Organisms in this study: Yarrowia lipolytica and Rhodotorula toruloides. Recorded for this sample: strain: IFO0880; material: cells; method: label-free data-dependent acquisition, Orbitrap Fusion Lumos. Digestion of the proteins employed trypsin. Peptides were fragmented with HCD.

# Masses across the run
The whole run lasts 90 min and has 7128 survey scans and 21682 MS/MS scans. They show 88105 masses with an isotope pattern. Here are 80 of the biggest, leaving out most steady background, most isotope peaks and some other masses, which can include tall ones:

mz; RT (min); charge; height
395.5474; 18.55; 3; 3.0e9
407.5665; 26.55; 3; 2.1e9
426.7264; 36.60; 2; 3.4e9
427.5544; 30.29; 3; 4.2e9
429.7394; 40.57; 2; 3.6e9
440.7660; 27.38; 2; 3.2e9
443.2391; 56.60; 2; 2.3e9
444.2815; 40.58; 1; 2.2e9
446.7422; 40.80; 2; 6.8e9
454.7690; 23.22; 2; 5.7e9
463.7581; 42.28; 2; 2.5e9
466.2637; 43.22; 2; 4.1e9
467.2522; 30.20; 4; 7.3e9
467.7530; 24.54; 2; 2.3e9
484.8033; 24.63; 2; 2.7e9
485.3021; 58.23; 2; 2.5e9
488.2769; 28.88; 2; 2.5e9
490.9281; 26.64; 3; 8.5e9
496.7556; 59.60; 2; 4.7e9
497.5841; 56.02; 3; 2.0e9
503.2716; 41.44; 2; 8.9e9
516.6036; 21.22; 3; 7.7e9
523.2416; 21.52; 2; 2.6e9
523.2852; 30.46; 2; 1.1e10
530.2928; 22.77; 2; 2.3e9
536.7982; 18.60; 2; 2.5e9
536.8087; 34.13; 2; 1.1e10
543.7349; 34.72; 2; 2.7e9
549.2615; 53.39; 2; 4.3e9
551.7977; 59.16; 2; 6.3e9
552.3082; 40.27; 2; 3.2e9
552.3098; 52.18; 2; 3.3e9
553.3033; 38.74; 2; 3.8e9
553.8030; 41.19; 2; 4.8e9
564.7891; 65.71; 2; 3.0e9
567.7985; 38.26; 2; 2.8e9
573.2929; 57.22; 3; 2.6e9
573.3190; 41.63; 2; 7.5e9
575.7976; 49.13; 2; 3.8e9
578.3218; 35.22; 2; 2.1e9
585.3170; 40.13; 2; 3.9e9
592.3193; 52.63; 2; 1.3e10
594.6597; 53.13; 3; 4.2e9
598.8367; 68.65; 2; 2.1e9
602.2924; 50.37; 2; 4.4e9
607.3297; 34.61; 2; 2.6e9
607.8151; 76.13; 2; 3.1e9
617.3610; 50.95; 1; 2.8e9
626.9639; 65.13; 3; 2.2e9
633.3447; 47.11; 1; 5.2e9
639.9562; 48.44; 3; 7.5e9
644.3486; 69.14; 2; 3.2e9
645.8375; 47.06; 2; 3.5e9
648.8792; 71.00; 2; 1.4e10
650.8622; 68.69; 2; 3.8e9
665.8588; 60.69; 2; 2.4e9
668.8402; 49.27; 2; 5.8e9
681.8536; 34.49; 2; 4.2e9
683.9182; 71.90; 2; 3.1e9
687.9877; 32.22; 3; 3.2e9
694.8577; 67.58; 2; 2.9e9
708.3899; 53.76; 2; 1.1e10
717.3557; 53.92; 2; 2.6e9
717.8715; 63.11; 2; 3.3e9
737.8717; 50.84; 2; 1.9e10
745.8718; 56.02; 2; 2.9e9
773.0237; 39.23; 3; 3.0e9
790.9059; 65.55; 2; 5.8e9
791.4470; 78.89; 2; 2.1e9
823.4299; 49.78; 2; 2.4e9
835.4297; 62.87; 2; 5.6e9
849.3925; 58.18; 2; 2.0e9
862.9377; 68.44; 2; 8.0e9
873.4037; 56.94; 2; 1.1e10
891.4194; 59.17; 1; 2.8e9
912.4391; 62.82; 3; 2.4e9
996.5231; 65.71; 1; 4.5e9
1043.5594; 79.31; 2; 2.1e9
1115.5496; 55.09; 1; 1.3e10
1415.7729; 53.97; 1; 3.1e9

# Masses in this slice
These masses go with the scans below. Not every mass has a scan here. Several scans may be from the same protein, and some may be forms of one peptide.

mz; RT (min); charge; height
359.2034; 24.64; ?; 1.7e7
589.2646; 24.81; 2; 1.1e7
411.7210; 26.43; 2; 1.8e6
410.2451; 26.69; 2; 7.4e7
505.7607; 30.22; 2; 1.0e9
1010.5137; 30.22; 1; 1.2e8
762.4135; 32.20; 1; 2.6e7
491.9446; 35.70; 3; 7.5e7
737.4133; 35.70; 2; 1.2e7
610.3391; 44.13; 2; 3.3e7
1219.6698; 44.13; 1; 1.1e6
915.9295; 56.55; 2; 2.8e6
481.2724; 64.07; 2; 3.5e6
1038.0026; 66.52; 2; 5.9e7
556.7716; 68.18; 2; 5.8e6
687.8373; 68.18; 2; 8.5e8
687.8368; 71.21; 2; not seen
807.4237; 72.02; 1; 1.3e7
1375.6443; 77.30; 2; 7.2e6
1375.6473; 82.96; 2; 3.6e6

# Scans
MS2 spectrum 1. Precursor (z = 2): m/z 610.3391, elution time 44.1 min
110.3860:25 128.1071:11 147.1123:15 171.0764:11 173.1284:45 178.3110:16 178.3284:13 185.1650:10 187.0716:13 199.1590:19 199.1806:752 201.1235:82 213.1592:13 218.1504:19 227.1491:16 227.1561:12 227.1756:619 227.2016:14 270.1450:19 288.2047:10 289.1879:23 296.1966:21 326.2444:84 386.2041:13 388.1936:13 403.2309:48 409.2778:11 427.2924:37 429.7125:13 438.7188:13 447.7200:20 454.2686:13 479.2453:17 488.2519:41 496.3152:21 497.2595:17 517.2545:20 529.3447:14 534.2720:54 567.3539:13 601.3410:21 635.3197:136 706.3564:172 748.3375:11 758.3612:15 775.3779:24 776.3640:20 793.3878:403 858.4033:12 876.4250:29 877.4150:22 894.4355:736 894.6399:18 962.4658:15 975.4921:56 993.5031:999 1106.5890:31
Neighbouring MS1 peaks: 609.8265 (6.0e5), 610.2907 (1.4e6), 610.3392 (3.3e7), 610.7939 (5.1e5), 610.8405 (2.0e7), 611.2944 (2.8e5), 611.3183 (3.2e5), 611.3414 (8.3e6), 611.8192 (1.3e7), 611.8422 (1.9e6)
What each peak is: 147.1123 = y1, 185.1650 = int IV-CO, 199.1806 = a2, 201.1235 = y2-NH3, 213.1592 = int IV, 218.1504 = y2, 227.1756 = b2, 289.1879 = y3, 326.2444 = b3, 386.2041 = y4-NH3, 388.1936 = y8-H2O++, 403.2309 = y4, 409.2778 = b4-H2O, 427.2924 = b4, 438.7188 = y9-H2O++, 447.7200 = y9++, 488.2519 = y10-H2O++, 496.3152 = b5-H2O, 497.2595 = y10++, 534.2720 = y5, 567.3539 = b6-H2O, 601.3410 = parent-H2O++, 635.3197 = y6, 706.3564 = y7, 775.3779 = y8-H2O, 776.3640 = y8-NH3, 793.3878 = y8, 876.4250 = y9-H2O, 877.4150 = y9-NH3, 894.4355 = y9, 975.4921 = y10-H2O, 993.5031 = y10, 1106.5890 = y11
Match: LIVTSATMNAAK (high, 99%)
Protein: Pre-mRNA-splicing factor ATP-dependent RNA helicase PRP16 (FGENESH: predicted gene_8.129, A0A0K3CHJ6)

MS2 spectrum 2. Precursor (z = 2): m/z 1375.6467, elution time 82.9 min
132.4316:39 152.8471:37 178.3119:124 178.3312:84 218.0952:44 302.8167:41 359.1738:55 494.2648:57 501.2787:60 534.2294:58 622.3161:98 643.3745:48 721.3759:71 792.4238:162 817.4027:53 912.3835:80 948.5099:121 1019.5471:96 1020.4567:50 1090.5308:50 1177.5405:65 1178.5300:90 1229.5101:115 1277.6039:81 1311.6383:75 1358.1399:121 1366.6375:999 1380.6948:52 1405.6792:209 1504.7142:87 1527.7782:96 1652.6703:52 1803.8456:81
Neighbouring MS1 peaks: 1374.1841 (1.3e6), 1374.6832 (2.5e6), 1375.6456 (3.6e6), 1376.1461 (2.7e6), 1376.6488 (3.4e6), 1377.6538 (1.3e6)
What each peak is: 494.2648 = y4, 622.3161 = y5, 721.3759 = y6, 792.4238 = y7, 948.5099 = y9, 1019.5471 = y10, 1229.5101 = b14-NH3, 1311.6383 = y27++, 1366.6375 = parent-H2O++, 1405.6792 = y13, 1803.8456 = y18
Match: QPAGSQGGTYGGNAVSC[+125.0477]AAGVAVQEAFK (fairly high, 90%)
Protein: Pyridoxal phosphate-dependent transferase (FGENESH: predicted gene_14.163, A0A0K3CPY3)

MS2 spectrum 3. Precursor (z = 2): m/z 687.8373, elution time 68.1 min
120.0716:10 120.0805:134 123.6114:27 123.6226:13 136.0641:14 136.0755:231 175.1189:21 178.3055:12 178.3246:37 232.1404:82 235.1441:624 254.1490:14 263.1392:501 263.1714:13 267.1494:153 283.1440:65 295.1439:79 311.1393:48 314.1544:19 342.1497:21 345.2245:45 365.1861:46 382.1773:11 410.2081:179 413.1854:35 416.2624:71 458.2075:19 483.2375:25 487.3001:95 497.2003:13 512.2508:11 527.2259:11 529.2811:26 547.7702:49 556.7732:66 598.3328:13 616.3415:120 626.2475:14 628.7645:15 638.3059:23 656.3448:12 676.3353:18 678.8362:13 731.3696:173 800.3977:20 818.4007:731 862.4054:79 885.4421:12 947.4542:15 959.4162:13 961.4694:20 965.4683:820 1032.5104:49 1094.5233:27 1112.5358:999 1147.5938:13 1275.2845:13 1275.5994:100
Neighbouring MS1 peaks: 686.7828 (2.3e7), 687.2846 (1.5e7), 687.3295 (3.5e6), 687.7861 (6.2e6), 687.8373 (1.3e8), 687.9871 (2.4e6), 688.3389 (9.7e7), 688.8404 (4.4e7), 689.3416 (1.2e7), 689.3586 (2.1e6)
What each peak is: 120.0805 = imm F, 136.0755 = imm Y, 175.1189 = y1, 232.1404 = y2, 235.1441 = a2, 263.1392 = b2, 267.1494 = int FF-CO, 283.1440 = int YF-CO, 295.1439 = int FF, 311.1393 = int YF, 345.2245 = y3, 382.1773 = int FFS, 410.2081 = b3, 416.2624 = y4, 458.2075 = int YFF, 483.2375 = y9++, 487.3001 = y5, 497.2003 = int FFSD, 547.7702 = y10-H2O++, 556.7732 = y10++, 598.3328 = y6-H2O, 616.3415 = y6, 638.3059 = y11++, 678.8362 = parent-H2O++, 731.3696 = y7, 800.3977 = y8-H2O, 818.4007 = y8, 947.4542 = y9-H2O, 959.4162 = b8, 965.4683 = y9, 1094.5233 = y10-H2O, 1112.5358 = y10, 1275.5994 = y11
Match: VYFFSDEAALGR (high, 99%)
Protein: 6-phosphogluconolactonase (RHTO0S_27e00298g, A0A061BJ87)

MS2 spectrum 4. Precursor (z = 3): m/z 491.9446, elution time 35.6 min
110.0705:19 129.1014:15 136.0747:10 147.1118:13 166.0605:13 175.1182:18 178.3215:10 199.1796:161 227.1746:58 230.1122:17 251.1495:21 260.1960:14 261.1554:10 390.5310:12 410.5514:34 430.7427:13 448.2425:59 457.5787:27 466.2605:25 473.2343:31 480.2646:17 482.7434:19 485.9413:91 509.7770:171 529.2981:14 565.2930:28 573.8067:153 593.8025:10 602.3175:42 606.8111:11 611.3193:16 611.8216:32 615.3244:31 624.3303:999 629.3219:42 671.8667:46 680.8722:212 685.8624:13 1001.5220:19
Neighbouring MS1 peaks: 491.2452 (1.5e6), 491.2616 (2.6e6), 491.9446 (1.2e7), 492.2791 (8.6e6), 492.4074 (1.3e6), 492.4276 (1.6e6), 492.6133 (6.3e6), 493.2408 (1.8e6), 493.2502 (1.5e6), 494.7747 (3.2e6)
What each peak is: 175.1182 = y1, 199.1796 = a2, 227.1746 = b2, 230.1122 = int TQ, 430.7427 = y7++, 466.2605 = y8++, 485.9413 = parent-H2O+++, 509.7770 = y9++, 565.2930 = y10-NH3++, 573.8067 = y10++, 615.3244 = y11-H2O++, 624.3303 = y11++, 671.8667 = y12-H2O++, 680.8722 = y12++, 1001.5220 = y9-NH3
Match: LLTQSATRPVMTR (high, 99%)
Protein: BY PROTMAP: gi|342321713|gb|EGU13645.1| Salivary gland secretion 1 [Rhodotorula glutinis ATCC 204091] (FGENESH: predicted gene_3.543, A0A0K3CGB1)

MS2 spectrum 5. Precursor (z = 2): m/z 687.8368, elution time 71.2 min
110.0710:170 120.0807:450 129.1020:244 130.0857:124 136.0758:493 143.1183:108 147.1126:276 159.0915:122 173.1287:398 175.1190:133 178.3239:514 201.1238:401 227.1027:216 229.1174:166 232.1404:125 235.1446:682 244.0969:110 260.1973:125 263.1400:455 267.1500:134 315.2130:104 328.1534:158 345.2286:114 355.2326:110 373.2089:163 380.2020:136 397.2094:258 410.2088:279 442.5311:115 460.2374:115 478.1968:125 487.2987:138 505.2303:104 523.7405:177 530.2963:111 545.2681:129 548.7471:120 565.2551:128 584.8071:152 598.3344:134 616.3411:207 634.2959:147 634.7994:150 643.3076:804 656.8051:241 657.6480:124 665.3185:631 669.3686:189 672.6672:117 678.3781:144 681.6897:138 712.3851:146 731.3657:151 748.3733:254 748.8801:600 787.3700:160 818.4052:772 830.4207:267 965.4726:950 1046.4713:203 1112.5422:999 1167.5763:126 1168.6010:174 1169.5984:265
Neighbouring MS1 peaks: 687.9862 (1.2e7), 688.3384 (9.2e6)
The same precursor as scan 3, but 3 min later. The peaks in common include scan 3's y2, y3, y5, y6, y7, y8, y9 and y10.
What each peak is: 120.0807 = imm F, 136.0758 = imm Y, 175.1190 = y1, 232.1404 = y2, 235.1446 = a2, 263.1400 = b2, 345.2286 = y3, 410.2088 = b3, 487.2987 = y5, 598.3344 = y6-H2O, 616.3411 = y6, 731.3657 = y7, 818.4052 = y8, 965.4726 = y9, 1112.5422 = y10
Match: VYFFSDEAALGR (high, 99%)
Protein: 6-phosphogluconolactonase (RHTO0S_27e00298g, A0A061BJ87)

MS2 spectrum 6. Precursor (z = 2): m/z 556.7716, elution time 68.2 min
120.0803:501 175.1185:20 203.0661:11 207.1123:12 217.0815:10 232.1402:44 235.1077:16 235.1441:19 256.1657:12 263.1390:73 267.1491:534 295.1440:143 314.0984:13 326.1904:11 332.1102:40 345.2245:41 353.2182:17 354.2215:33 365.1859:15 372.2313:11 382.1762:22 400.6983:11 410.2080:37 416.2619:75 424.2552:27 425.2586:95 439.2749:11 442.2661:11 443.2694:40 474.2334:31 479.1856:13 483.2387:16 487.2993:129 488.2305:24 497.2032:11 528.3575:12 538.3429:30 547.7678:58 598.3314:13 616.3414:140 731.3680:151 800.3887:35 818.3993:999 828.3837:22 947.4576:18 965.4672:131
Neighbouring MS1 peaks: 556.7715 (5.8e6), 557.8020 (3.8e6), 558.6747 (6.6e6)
Compared with scan 5, the neutral mass is about 262.13 Da lighter. Shared peaks include that scan's y1, y2, y3, y5, y6, y7, y8 and y9.
What each peak is: 120.0803 = imm F, 175.1185 = y1, 203.0661 = int SD, 207.1123 = int FS-CO, 232.1402 = y2, 235.1077 = int FS, 256.1657 = int AAL, 267.1491 = a2, 295.1440 = b2, 314.0984 = int SDE-H2O, 332.1102 = int SDE, 345.2245 = y3, 382.1762 = b3, 400.6983 = y8-H2O++, 416.2619 = y4, 474.2334 = y9-H2O++, 483.2387 = y9++, 487.2993 = y5, 497.2032 = b4, 547.7678 = parent-H2O++, 598.3314 = y6-H2O, 616.3414 = y6, 731.3680 = y7, 800.3887 = y8-H2O, 818.3993 = y8, 947.4576 = y9-H2O, 965.4672 = y9
Match: FFSDEAALGR (high, 99%)
Protein: 6-phosphogluconolactonase (RHTO0S_27e00298g, A0A061BJ87)

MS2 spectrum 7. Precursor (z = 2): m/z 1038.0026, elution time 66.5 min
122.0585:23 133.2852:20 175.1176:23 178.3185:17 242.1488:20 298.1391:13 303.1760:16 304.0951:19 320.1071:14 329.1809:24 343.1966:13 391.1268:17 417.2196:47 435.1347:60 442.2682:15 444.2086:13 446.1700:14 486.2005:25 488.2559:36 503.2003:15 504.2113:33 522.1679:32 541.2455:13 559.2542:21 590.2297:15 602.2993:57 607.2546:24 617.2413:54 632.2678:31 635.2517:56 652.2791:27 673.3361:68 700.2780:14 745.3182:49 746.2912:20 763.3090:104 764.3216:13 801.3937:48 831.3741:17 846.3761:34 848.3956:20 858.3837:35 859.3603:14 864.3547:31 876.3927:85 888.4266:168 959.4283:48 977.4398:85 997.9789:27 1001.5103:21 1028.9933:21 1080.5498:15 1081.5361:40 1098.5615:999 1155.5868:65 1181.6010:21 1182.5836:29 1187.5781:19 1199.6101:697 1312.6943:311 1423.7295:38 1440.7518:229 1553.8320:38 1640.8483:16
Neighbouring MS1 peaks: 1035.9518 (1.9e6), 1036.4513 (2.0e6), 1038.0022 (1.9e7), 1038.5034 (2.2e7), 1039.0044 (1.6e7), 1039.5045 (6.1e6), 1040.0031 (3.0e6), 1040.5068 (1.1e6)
What each peak is: 175.1176 = y1, 242.1488 = int LQ, 303.1760 = y2, 304.0951 = int GMD, 320.1071 = b3, 329.1809 = int SLQ, 343.1966 = int QIT, 391.1268 = int GMDS, 417.2196 = y3, 435.1347 = b4, 442.2682 = int SLQI, 444.2086 = int DSLQ, 488.2559 = y4, 522.1679 = b5, 602.2993 = y5, 607.2546 = a6, 617.2413 = b6-H2O, 635.2517 = b6, 673.3361 = y6, 763.3090 = b7, 801.3937 = y7, 848.3956 = a8, 858.3837 = b8-H2O, 859.3603 = b8-NH3, 876.3927 = b8, 888.4266 = y8, 959.4283 = b9-H2O, 977.4398 = b9, 1001.5103 = y9, 1028.9933 = parent-H2O++, 1080.5498 = y10-H2O, 1081.5361 = y10-NH3, 1098.5615 = y10, 1181.6010 = y11-H2O, 1182.5836 = y11-NH3, 1187.5781 = b11, 1199.6101 = y11, 1312.6943 = y12, 1423.7295 = y13-NH3, 1440.7518 = y13, 1553.8320 = y14
Match: MGMDSLQITPISQANANQR (high, 99%)
Protein: Pre-mRNA-splicing factor ATP-dependent RNA helicase PRP16 (FGENESH: predicted gene_8.129, A0A0K3CHJ6)

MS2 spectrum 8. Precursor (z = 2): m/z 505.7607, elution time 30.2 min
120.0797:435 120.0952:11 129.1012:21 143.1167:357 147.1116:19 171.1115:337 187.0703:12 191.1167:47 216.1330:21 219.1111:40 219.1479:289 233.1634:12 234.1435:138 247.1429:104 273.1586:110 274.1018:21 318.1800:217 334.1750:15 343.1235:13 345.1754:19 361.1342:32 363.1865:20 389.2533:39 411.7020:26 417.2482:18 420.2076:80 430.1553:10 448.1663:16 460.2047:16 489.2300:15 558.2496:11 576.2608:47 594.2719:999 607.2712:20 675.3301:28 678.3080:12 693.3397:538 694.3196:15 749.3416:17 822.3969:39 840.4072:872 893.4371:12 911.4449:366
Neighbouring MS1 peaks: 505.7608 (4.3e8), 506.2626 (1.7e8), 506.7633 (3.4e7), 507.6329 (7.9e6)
What each peak is: 120.0797 = imm F, 129.1012 = y1-H2O, 143.1167 = a2, 147.1116 = y1, 171.1115 = b2, 187.0703 = int GE, 191.1167 = int AF-CO, 216.1330 = y2-H2O, 219.1111 = int AF, 219.1479 = int FV-CO, 234.1435 = y2, 247.1429 = int FV, 274.1018 = int SGE, 318.1800 = b3, 334.1750 = int FVS, 345.1754 = y3-H2O, 361.1342 = int SSGE, 363.1865 = y3, 389.2533 = a4, 411.7020 = y8-H2O++, 417.2482 = b4, 420.2076 = y4, 489.2300 = y5-H2O, 576.2608 = y6-H2O, 594.2719 = y6, 675.3301 = y7-H2O, 693.3397 = y7, 822.3969 = y8-H2O, 840.4072 = y8, 893.4371 = y9-H2O, 911.4449 = y9
Match: VAFVSSGESK (high, 99%)
Protein: 6-phosphogluconolactonase (RHTO0S_27e00298g, A0A061BJ87)

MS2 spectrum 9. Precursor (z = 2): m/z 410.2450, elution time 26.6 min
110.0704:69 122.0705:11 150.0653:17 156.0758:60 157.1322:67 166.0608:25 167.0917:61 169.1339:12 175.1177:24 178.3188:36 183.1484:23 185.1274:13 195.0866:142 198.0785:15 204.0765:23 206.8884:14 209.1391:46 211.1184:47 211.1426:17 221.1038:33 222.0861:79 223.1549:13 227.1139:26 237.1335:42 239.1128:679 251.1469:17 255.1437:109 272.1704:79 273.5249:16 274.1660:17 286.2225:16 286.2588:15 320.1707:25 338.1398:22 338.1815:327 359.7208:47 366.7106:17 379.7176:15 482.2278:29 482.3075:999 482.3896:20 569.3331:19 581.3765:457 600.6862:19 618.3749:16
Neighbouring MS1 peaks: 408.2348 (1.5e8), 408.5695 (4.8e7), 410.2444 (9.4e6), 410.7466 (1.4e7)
What each peak is: 110.0704 = imm H, 175.1177 = y1, 183.1484 = int PI-CO, 209.1391 = int HV-CO, 211.1184 = a2, 211.1426 = int PI, 221.1038 = b2-H2O, 237.1335 = int HV, 239.1128 = b2, 255.1437 = y2-NH3, 272.1704 = y2, 320.1707 = b3-H2O, 338.1815 = b3, 359.7208 = y6++, 482.3075 = y4, 581.3765 = y5
Match: THVPIPR (high, 98%)
Protein: 6-phosphogluconolactonase (RHTO0S_27e00298g, A0A061BJ87)

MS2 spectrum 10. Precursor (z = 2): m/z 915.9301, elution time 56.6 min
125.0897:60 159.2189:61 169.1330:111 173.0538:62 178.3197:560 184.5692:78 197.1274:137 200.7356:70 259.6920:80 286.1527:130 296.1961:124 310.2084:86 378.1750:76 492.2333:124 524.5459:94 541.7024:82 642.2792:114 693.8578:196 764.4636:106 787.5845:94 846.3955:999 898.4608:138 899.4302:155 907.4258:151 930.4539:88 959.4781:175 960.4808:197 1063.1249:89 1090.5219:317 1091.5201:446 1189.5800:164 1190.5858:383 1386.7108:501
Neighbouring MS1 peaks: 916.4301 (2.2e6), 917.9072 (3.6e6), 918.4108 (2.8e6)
What each peak is: 173.0538 = b2, 296.1961 = int PVV, 492.2333 = y6, 642.2792 = b7, 846.3955 = y10, 907.4258 = parent-NH3++, 959.4781 = y11, 960.4808 = y11 13C, 1090.5219 = y12, 1189.5800 = y13
Match: GDEGSPVVMLPGAEGSGGSK (fairly high, 90%)
Protein: Peptide hydrolase (FGENESH: predicted gene_2.477, A0A0K3C9W7)

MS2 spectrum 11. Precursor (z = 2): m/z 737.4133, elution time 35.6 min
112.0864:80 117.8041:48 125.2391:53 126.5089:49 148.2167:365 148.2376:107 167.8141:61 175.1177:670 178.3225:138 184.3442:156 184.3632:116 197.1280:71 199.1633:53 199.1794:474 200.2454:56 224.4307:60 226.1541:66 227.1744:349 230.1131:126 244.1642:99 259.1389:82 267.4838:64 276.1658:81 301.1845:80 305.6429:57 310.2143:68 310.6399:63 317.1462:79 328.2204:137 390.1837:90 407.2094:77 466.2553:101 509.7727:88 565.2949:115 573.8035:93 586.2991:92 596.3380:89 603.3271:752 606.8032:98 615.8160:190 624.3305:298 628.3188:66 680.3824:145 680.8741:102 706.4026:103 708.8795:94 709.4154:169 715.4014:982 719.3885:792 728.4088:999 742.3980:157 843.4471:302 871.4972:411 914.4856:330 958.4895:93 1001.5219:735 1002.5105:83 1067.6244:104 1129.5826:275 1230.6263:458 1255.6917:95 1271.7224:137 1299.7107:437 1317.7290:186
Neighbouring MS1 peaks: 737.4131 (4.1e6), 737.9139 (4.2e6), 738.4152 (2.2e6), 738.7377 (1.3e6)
The same neutral mass as scan 4, in a different charge state and at about the same time. The peaks in common include that scan's b2, y1, y8++, y9++, y10++, y11++ and y12++.
What each peak is: 112.0864 = imm R-NH3, 175.1177 = y1, 197.1280 = int PV, 199.1794 = a2, 227.1744 = b2, 230.1131 = int TQ, 259.1389 = y2-NH3, 276.1658 = y2, 310.2143 = b3-H2O, 317.1462 = int TQS, 328.2204 = b3, 390.1837 = y3-NH3, 407.2094 = y3, 466.2553 = y8++, 509.7727 = y9++, 565.2949 = y10-NH3++, 573.8035 = y10++, 586.2991 = y5-NH3, 596.3380 = b6-H2O, 603.3271 = y5, 615.8160 = y11-NH3++, 624.3305 = y11++, 680.8741 = y12++, 715.4014 = b7, 728.4088 = parent-H2O++, 742.3980 = y6-NH3, 843.4471 = y7-NH3, 871.4972 = b8, 914.4856 = y8-NH3, 1001.5219 = y9-NH3, 1067.6244 = b10, 1129.5826 = y10-NH3, 1230.6263 = y11-NH3, 1299.7107 = b12
Match: LLTQSATRPVMTR (high, 99%)
Protein: BY PROTMAP: gi|342321713|gb|EGU13645.1| Salivary gland secretion 1 [Rhodotorula glutinis ATCC 204091] (FGENESH: predicted gene_3.543, A0A0K3CGB1)

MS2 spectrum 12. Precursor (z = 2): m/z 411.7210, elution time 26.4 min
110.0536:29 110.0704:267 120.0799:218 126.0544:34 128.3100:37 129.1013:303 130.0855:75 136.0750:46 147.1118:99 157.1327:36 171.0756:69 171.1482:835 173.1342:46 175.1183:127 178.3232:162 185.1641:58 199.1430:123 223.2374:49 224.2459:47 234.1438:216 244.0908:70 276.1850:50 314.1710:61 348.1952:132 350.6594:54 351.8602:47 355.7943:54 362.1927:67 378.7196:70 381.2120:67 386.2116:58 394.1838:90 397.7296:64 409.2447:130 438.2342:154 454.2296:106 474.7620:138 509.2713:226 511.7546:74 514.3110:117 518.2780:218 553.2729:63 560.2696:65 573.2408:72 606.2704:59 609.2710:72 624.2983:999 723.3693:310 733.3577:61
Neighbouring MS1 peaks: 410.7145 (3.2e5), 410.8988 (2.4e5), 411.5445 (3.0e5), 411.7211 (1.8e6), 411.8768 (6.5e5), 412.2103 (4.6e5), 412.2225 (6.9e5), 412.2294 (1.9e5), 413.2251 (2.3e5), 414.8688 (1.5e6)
What each peak is: 120.0799 = imm F, 129.1013 = y1-H2O, 130.0855 = y1-NH3, 147.1118 = y1, 171.1482 = a2, 199.1430 = b2, 234.1438 = y2, 244.0908 = int DAG, 314.1710 = b3, 362.1927 = y7++, 381.2120 = y3, 438.2342 = y4, 509.2713 = y5, 624.2983 = y6, 723.3693 = y7
Match: VVDAGFSK (high, 99%)
Protein: Pre-mRNA-splicing factor ATP-dependent RNA helicase PRP16 (FGENESH: predicted gene_8.129, A0A0K3CHJ6)

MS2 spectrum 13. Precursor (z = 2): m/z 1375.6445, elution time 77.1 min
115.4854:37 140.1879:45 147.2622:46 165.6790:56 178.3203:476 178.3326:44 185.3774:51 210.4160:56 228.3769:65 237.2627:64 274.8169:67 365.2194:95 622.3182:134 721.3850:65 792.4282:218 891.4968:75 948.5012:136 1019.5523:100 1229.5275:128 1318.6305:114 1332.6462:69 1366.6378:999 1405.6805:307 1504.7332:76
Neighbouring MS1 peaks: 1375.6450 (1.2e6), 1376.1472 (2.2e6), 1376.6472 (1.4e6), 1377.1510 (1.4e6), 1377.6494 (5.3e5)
Same precursor as scan 2, but 6 min earlier. Recurring here: scan 2's y5, y6, y7, y9, y10 and y13.
What each peak is: 365.2194 = y3, 622.3182 = y5, 721.3850 = y6, 792.4282 = y7, 891.4968 = y8, 948.5012 = y9, 1019.5523 = y10, 1229.5275 = b14-NH3, 1318.6305 = y12, 1366.6378 = parent-H2O++, 1405.6805 = y13, 1504.7332 = y14
Match: QPAGSQGGTYGGNAVSC[+125.0477]AAGVAVQEAFK (fairly high, 90%)
Protein: Pyridoxal phosphate-dependent transferase (FGENESH: predicted gene_14.163, A0A0K3CPY3)

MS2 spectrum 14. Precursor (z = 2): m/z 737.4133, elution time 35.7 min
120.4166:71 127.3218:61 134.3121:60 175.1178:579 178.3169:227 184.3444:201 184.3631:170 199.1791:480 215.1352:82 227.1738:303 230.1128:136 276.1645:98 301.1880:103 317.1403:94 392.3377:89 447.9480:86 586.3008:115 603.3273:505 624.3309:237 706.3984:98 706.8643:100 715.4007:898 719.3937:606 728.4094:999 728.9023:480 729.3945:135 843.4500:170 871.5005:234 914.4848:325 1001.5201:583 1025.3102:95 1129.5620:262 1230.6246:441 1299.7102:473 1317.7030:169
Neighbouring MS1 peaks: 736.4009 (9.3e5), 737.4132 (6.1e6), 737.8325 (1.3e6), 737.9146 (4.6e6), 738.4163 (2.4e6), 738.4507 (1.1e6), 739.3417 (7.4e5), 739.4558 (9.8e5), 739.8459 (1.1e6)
Same precursor as scan 11 and at about the same time. The peaks in common include scan 11's b2, b7, b8, b12, y1, y2, y5 and y11++.
What each peak is: 175.1178 = y1, 199.1791 = a2, 227.1738 = b2, 230.1128 = int TQ, 276.1645 = y2, 586.3008 = y5-NH3, 603.3273 = y5, 624.3309 = y11++, 715.4007 = b7, 728.4094 = parent-H2O++, 728.9023 = parent-NH3++, 843.4500 = y7-NH3, 871.5005 = b8, 914.4848 = y8-NH3, 1001.5201 = y9-NH3, 1129.5620 = y10-NH3, 1230.6246 = y11-NH3, 1299.7102 = b12
Match: LLTQSATRPVMTR (fairly high, 90%)
Protein: BY PROTMAP: gi|342321713|gb|EGU13645.1| Salivary gland secretion 1 [Rhodotorula glutinis ATCC 204091] (FGENESH: predicted gene_3.543, A0A0K3CGB1)

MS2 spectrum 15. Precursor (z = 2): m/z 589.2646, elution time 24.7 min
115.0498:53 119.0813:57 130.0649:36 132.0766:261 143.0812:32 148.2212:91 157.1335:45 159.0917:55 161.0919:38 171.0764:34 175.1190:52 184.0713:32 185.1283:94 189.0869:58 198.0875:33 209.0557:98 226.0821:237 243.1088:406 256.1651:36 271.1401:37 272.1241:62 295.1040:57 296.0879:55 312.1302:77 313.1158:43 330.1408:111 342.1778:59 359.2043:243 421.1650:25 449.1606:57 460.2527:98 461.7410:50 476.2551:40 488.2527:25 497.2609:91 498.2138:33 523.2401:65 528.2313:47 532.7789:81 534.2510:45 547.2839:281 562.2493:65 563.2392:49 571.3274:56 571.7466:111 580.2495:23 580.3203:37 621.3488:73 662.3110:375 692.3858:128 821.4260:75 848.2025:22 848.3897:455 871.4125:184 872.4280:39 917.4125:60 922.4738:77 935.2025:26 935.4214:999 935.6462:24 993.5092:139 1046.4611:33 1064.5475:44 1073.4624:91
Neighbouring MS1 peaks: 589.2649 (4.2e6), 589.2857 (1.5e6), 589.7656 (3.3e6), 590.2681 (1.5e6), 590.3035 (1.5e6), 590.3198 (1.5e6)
What each peak is: 159.0917 = imm W, 161.0919 = int ST-CO, 171.0764 = int ST-H2O, 175.1190 = y1, 189.0869 = int ST, 226.0821 = b2-NH3, 243.1088 = b2, 312.1302 = b3-H2O, 313.1158 = b3-NH3, 330.1408 = b3, 342.1778 = y3-NH3, 359.2043 = y3, 460.2527 = y4, 498.2138 = b4-H2O, 523.2401 = y9-H2O++, 547.2839 = y5, 662.3110 = y6, 848.3897 = y7, 917.4125 = y8-H2O, 935.4214 = y8, 1046.4611 = y9-NH3
Match: NQSWDSTPSR (high, 99%)
Protein: Pre-mRNA-splicing factor ATP-dependent RNA helicase PRP16 (FGENESH: predicted gene_8.129, A0A0K3CHJ6)

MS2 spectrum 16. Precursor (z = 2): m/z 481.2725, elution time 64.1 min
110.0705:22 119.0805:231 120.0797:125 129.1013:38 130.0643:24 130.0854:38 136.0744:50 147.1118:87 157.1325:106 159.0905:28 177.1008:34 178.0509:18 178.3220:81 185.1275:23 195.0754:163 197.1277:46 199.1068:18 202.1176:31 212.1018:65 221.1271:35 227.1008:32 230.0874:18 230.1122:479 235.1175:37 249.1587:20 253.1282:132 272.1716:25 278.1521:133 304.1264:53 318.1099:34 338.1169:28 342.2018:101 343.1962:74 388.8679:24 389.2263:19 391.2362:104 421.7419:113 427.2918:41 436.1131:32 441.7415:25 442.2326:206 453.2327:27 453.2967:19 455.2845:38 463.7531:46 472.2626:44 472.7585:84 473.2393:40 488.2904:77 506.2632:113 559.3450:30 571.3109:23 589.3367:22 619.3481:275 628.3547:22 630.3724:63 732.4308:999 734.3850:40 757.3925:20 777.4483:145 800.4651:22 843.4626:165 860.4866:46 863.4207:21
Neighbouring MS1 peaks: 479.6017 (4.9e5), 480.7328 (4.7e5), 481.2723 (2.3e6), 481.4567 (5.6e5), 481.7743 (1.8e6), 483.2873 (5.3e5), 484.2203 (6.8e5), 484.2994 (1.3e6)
What each peak is: 129.1013 = y1-H2O, 130.0854 = y1-NH3, 147.1118 = y1, 202.1176 = a2, 212.1018 = b2-H2O, 230.1122 = b2, 278.1521 = y2, 342.2018 = int LLD, 343.1962 = b3, 391.2362 = y3, 421.7419 = y7-H2O++, 455.2845 = int LLDI, 472.2626 = parent-H2O++, 472.7585 = parent-NH3++, 473.2393 = int LDIM, 506.2632 = y4, 571.3109 = b5, 619.3481 = y5, 732.4308 = y6, 843.4626 = y7-NH3, 860.4866 = y7
Match: TQLLDIMK (high, 99%)
Protein: Pre-mRNA-splicing factor ATP-dependent RNA helicase PRP16 (FGENESH: predicted gene_8.129, A0A0K3CHJ6)

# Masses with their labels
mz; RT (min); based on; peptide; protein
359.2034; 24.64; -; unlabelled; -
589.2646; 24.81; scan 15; NQSWDSTPSR; Pre-mRNA-splicing factor ATP-dependent RNA helicase PRP16 (A0A0K3CHJ6)
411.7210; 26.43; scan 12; VVDAGFSK; Pre-mRNA-splicing factor ATP-dependent RNA helicase PRP16 (A0A0K3CHJ6)
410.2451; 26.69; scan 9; THVPIPR; 6-phosphogluconolactonase (A0A061BJ87)
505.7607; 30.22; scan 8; VAFVSSGESK; 6-phosphogluconolactonase (A0A061BJ87)
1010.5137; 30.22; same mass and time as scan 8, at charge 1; VAFVSSGESK; 6-phosphogluconolactonase (A0A061BJ87)
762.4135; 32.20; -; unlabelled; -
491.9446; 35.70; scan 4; LLTQSATRPVMTR; BY PROTMAP: gi|342321713|gb|EGU13645.1| Salivary gland secretion 1 [Rhodotorula glutinis ATCC 204091] (A0A0K3CGB1)
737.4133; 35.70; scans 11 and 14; LLTQSATRPVMTR; BY PROTMAP: gi|342321713|gb|EGU13645.1| Salivary gland secretion 1 [Rhodotorula glutinis ATCC 204091] (A0A0K3CGB1)
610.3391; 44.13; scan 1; LIVTSATMNAAK; Pre-mRNA-splicing factor ATP-dependent RNA helicase PRP16 (A0A0K3CHJ6)
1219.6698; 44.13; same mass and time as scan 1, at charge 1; LIVTSATMNAAK; Pre-mRNA-splicing factor ATP-dependent RNA helicase PRP16 (A0A0K3CHJ6)
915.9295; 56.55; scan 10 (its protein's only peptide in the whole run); GDEGSPVVMLPGAEGSGGSK; Peptide hydrolase (A0A0K3C9W7) (rests on one peptide)
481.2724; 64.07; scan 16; TQLLDIMK; Pre-mRNA-splicing factor ATP-dependent RNA helicase PRP16 (A0A0K3CHJ6)
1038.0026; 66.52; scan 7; MGMDSLQITPISQANANQR; Pre-mRNA-splicing factor ATP-dependent RNA helicase PRP16 (A0A0K3CHJ6)
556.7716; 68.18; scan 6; FFSDEAALGR; 6-phosphogluconolactonase (A0A061BJ87)
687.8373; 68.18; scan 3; VYFFSDEAALGR; 6-phosphogluconolactonase (A0A061BJ87)
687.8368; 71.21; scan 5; VYFFSDEAALGR; 6-phosphogluconolactonase (A0A061BJ87)
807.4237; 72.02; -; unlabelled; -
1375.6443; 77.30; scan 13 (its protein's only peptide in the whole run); QPAGSQGGTYGGNAVSC[+125.0477]AAGVAVQEAFK; Pyridoxal phosphate-dependent transferase (A0A0K3CPY3) (rests on one peptide)
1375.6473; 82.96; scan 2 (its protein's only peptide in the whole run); QPAGSQGGTYGGNAVSC[+125.0477]AAGVAVQEAFK; Pyridoxal phosphate-dependent transferase (A0A0K3CPY3) (rests on one peptide)

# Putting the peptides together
- Scans 1, 7, 12, 15 and 16: 5 peptides of Pre-mRNA-splicing factor ATP-dependent RNA helicase PRP16 (FGENESH: predicted gene_8.129, A0A0K3CHJ6). These scans cover residues 298-307, 761-772, 901-908, 916-934 and 1127-1134 of its 1303 residues.
- Scans 3, 5, 6, 8 and 9: 4 peptides of 6-phosphogluconolactonase (RHTO0S_27e00298g, A0A061BJ87). These scans cover residues 104-110, 207-216 and 244-255 of its 269 residues.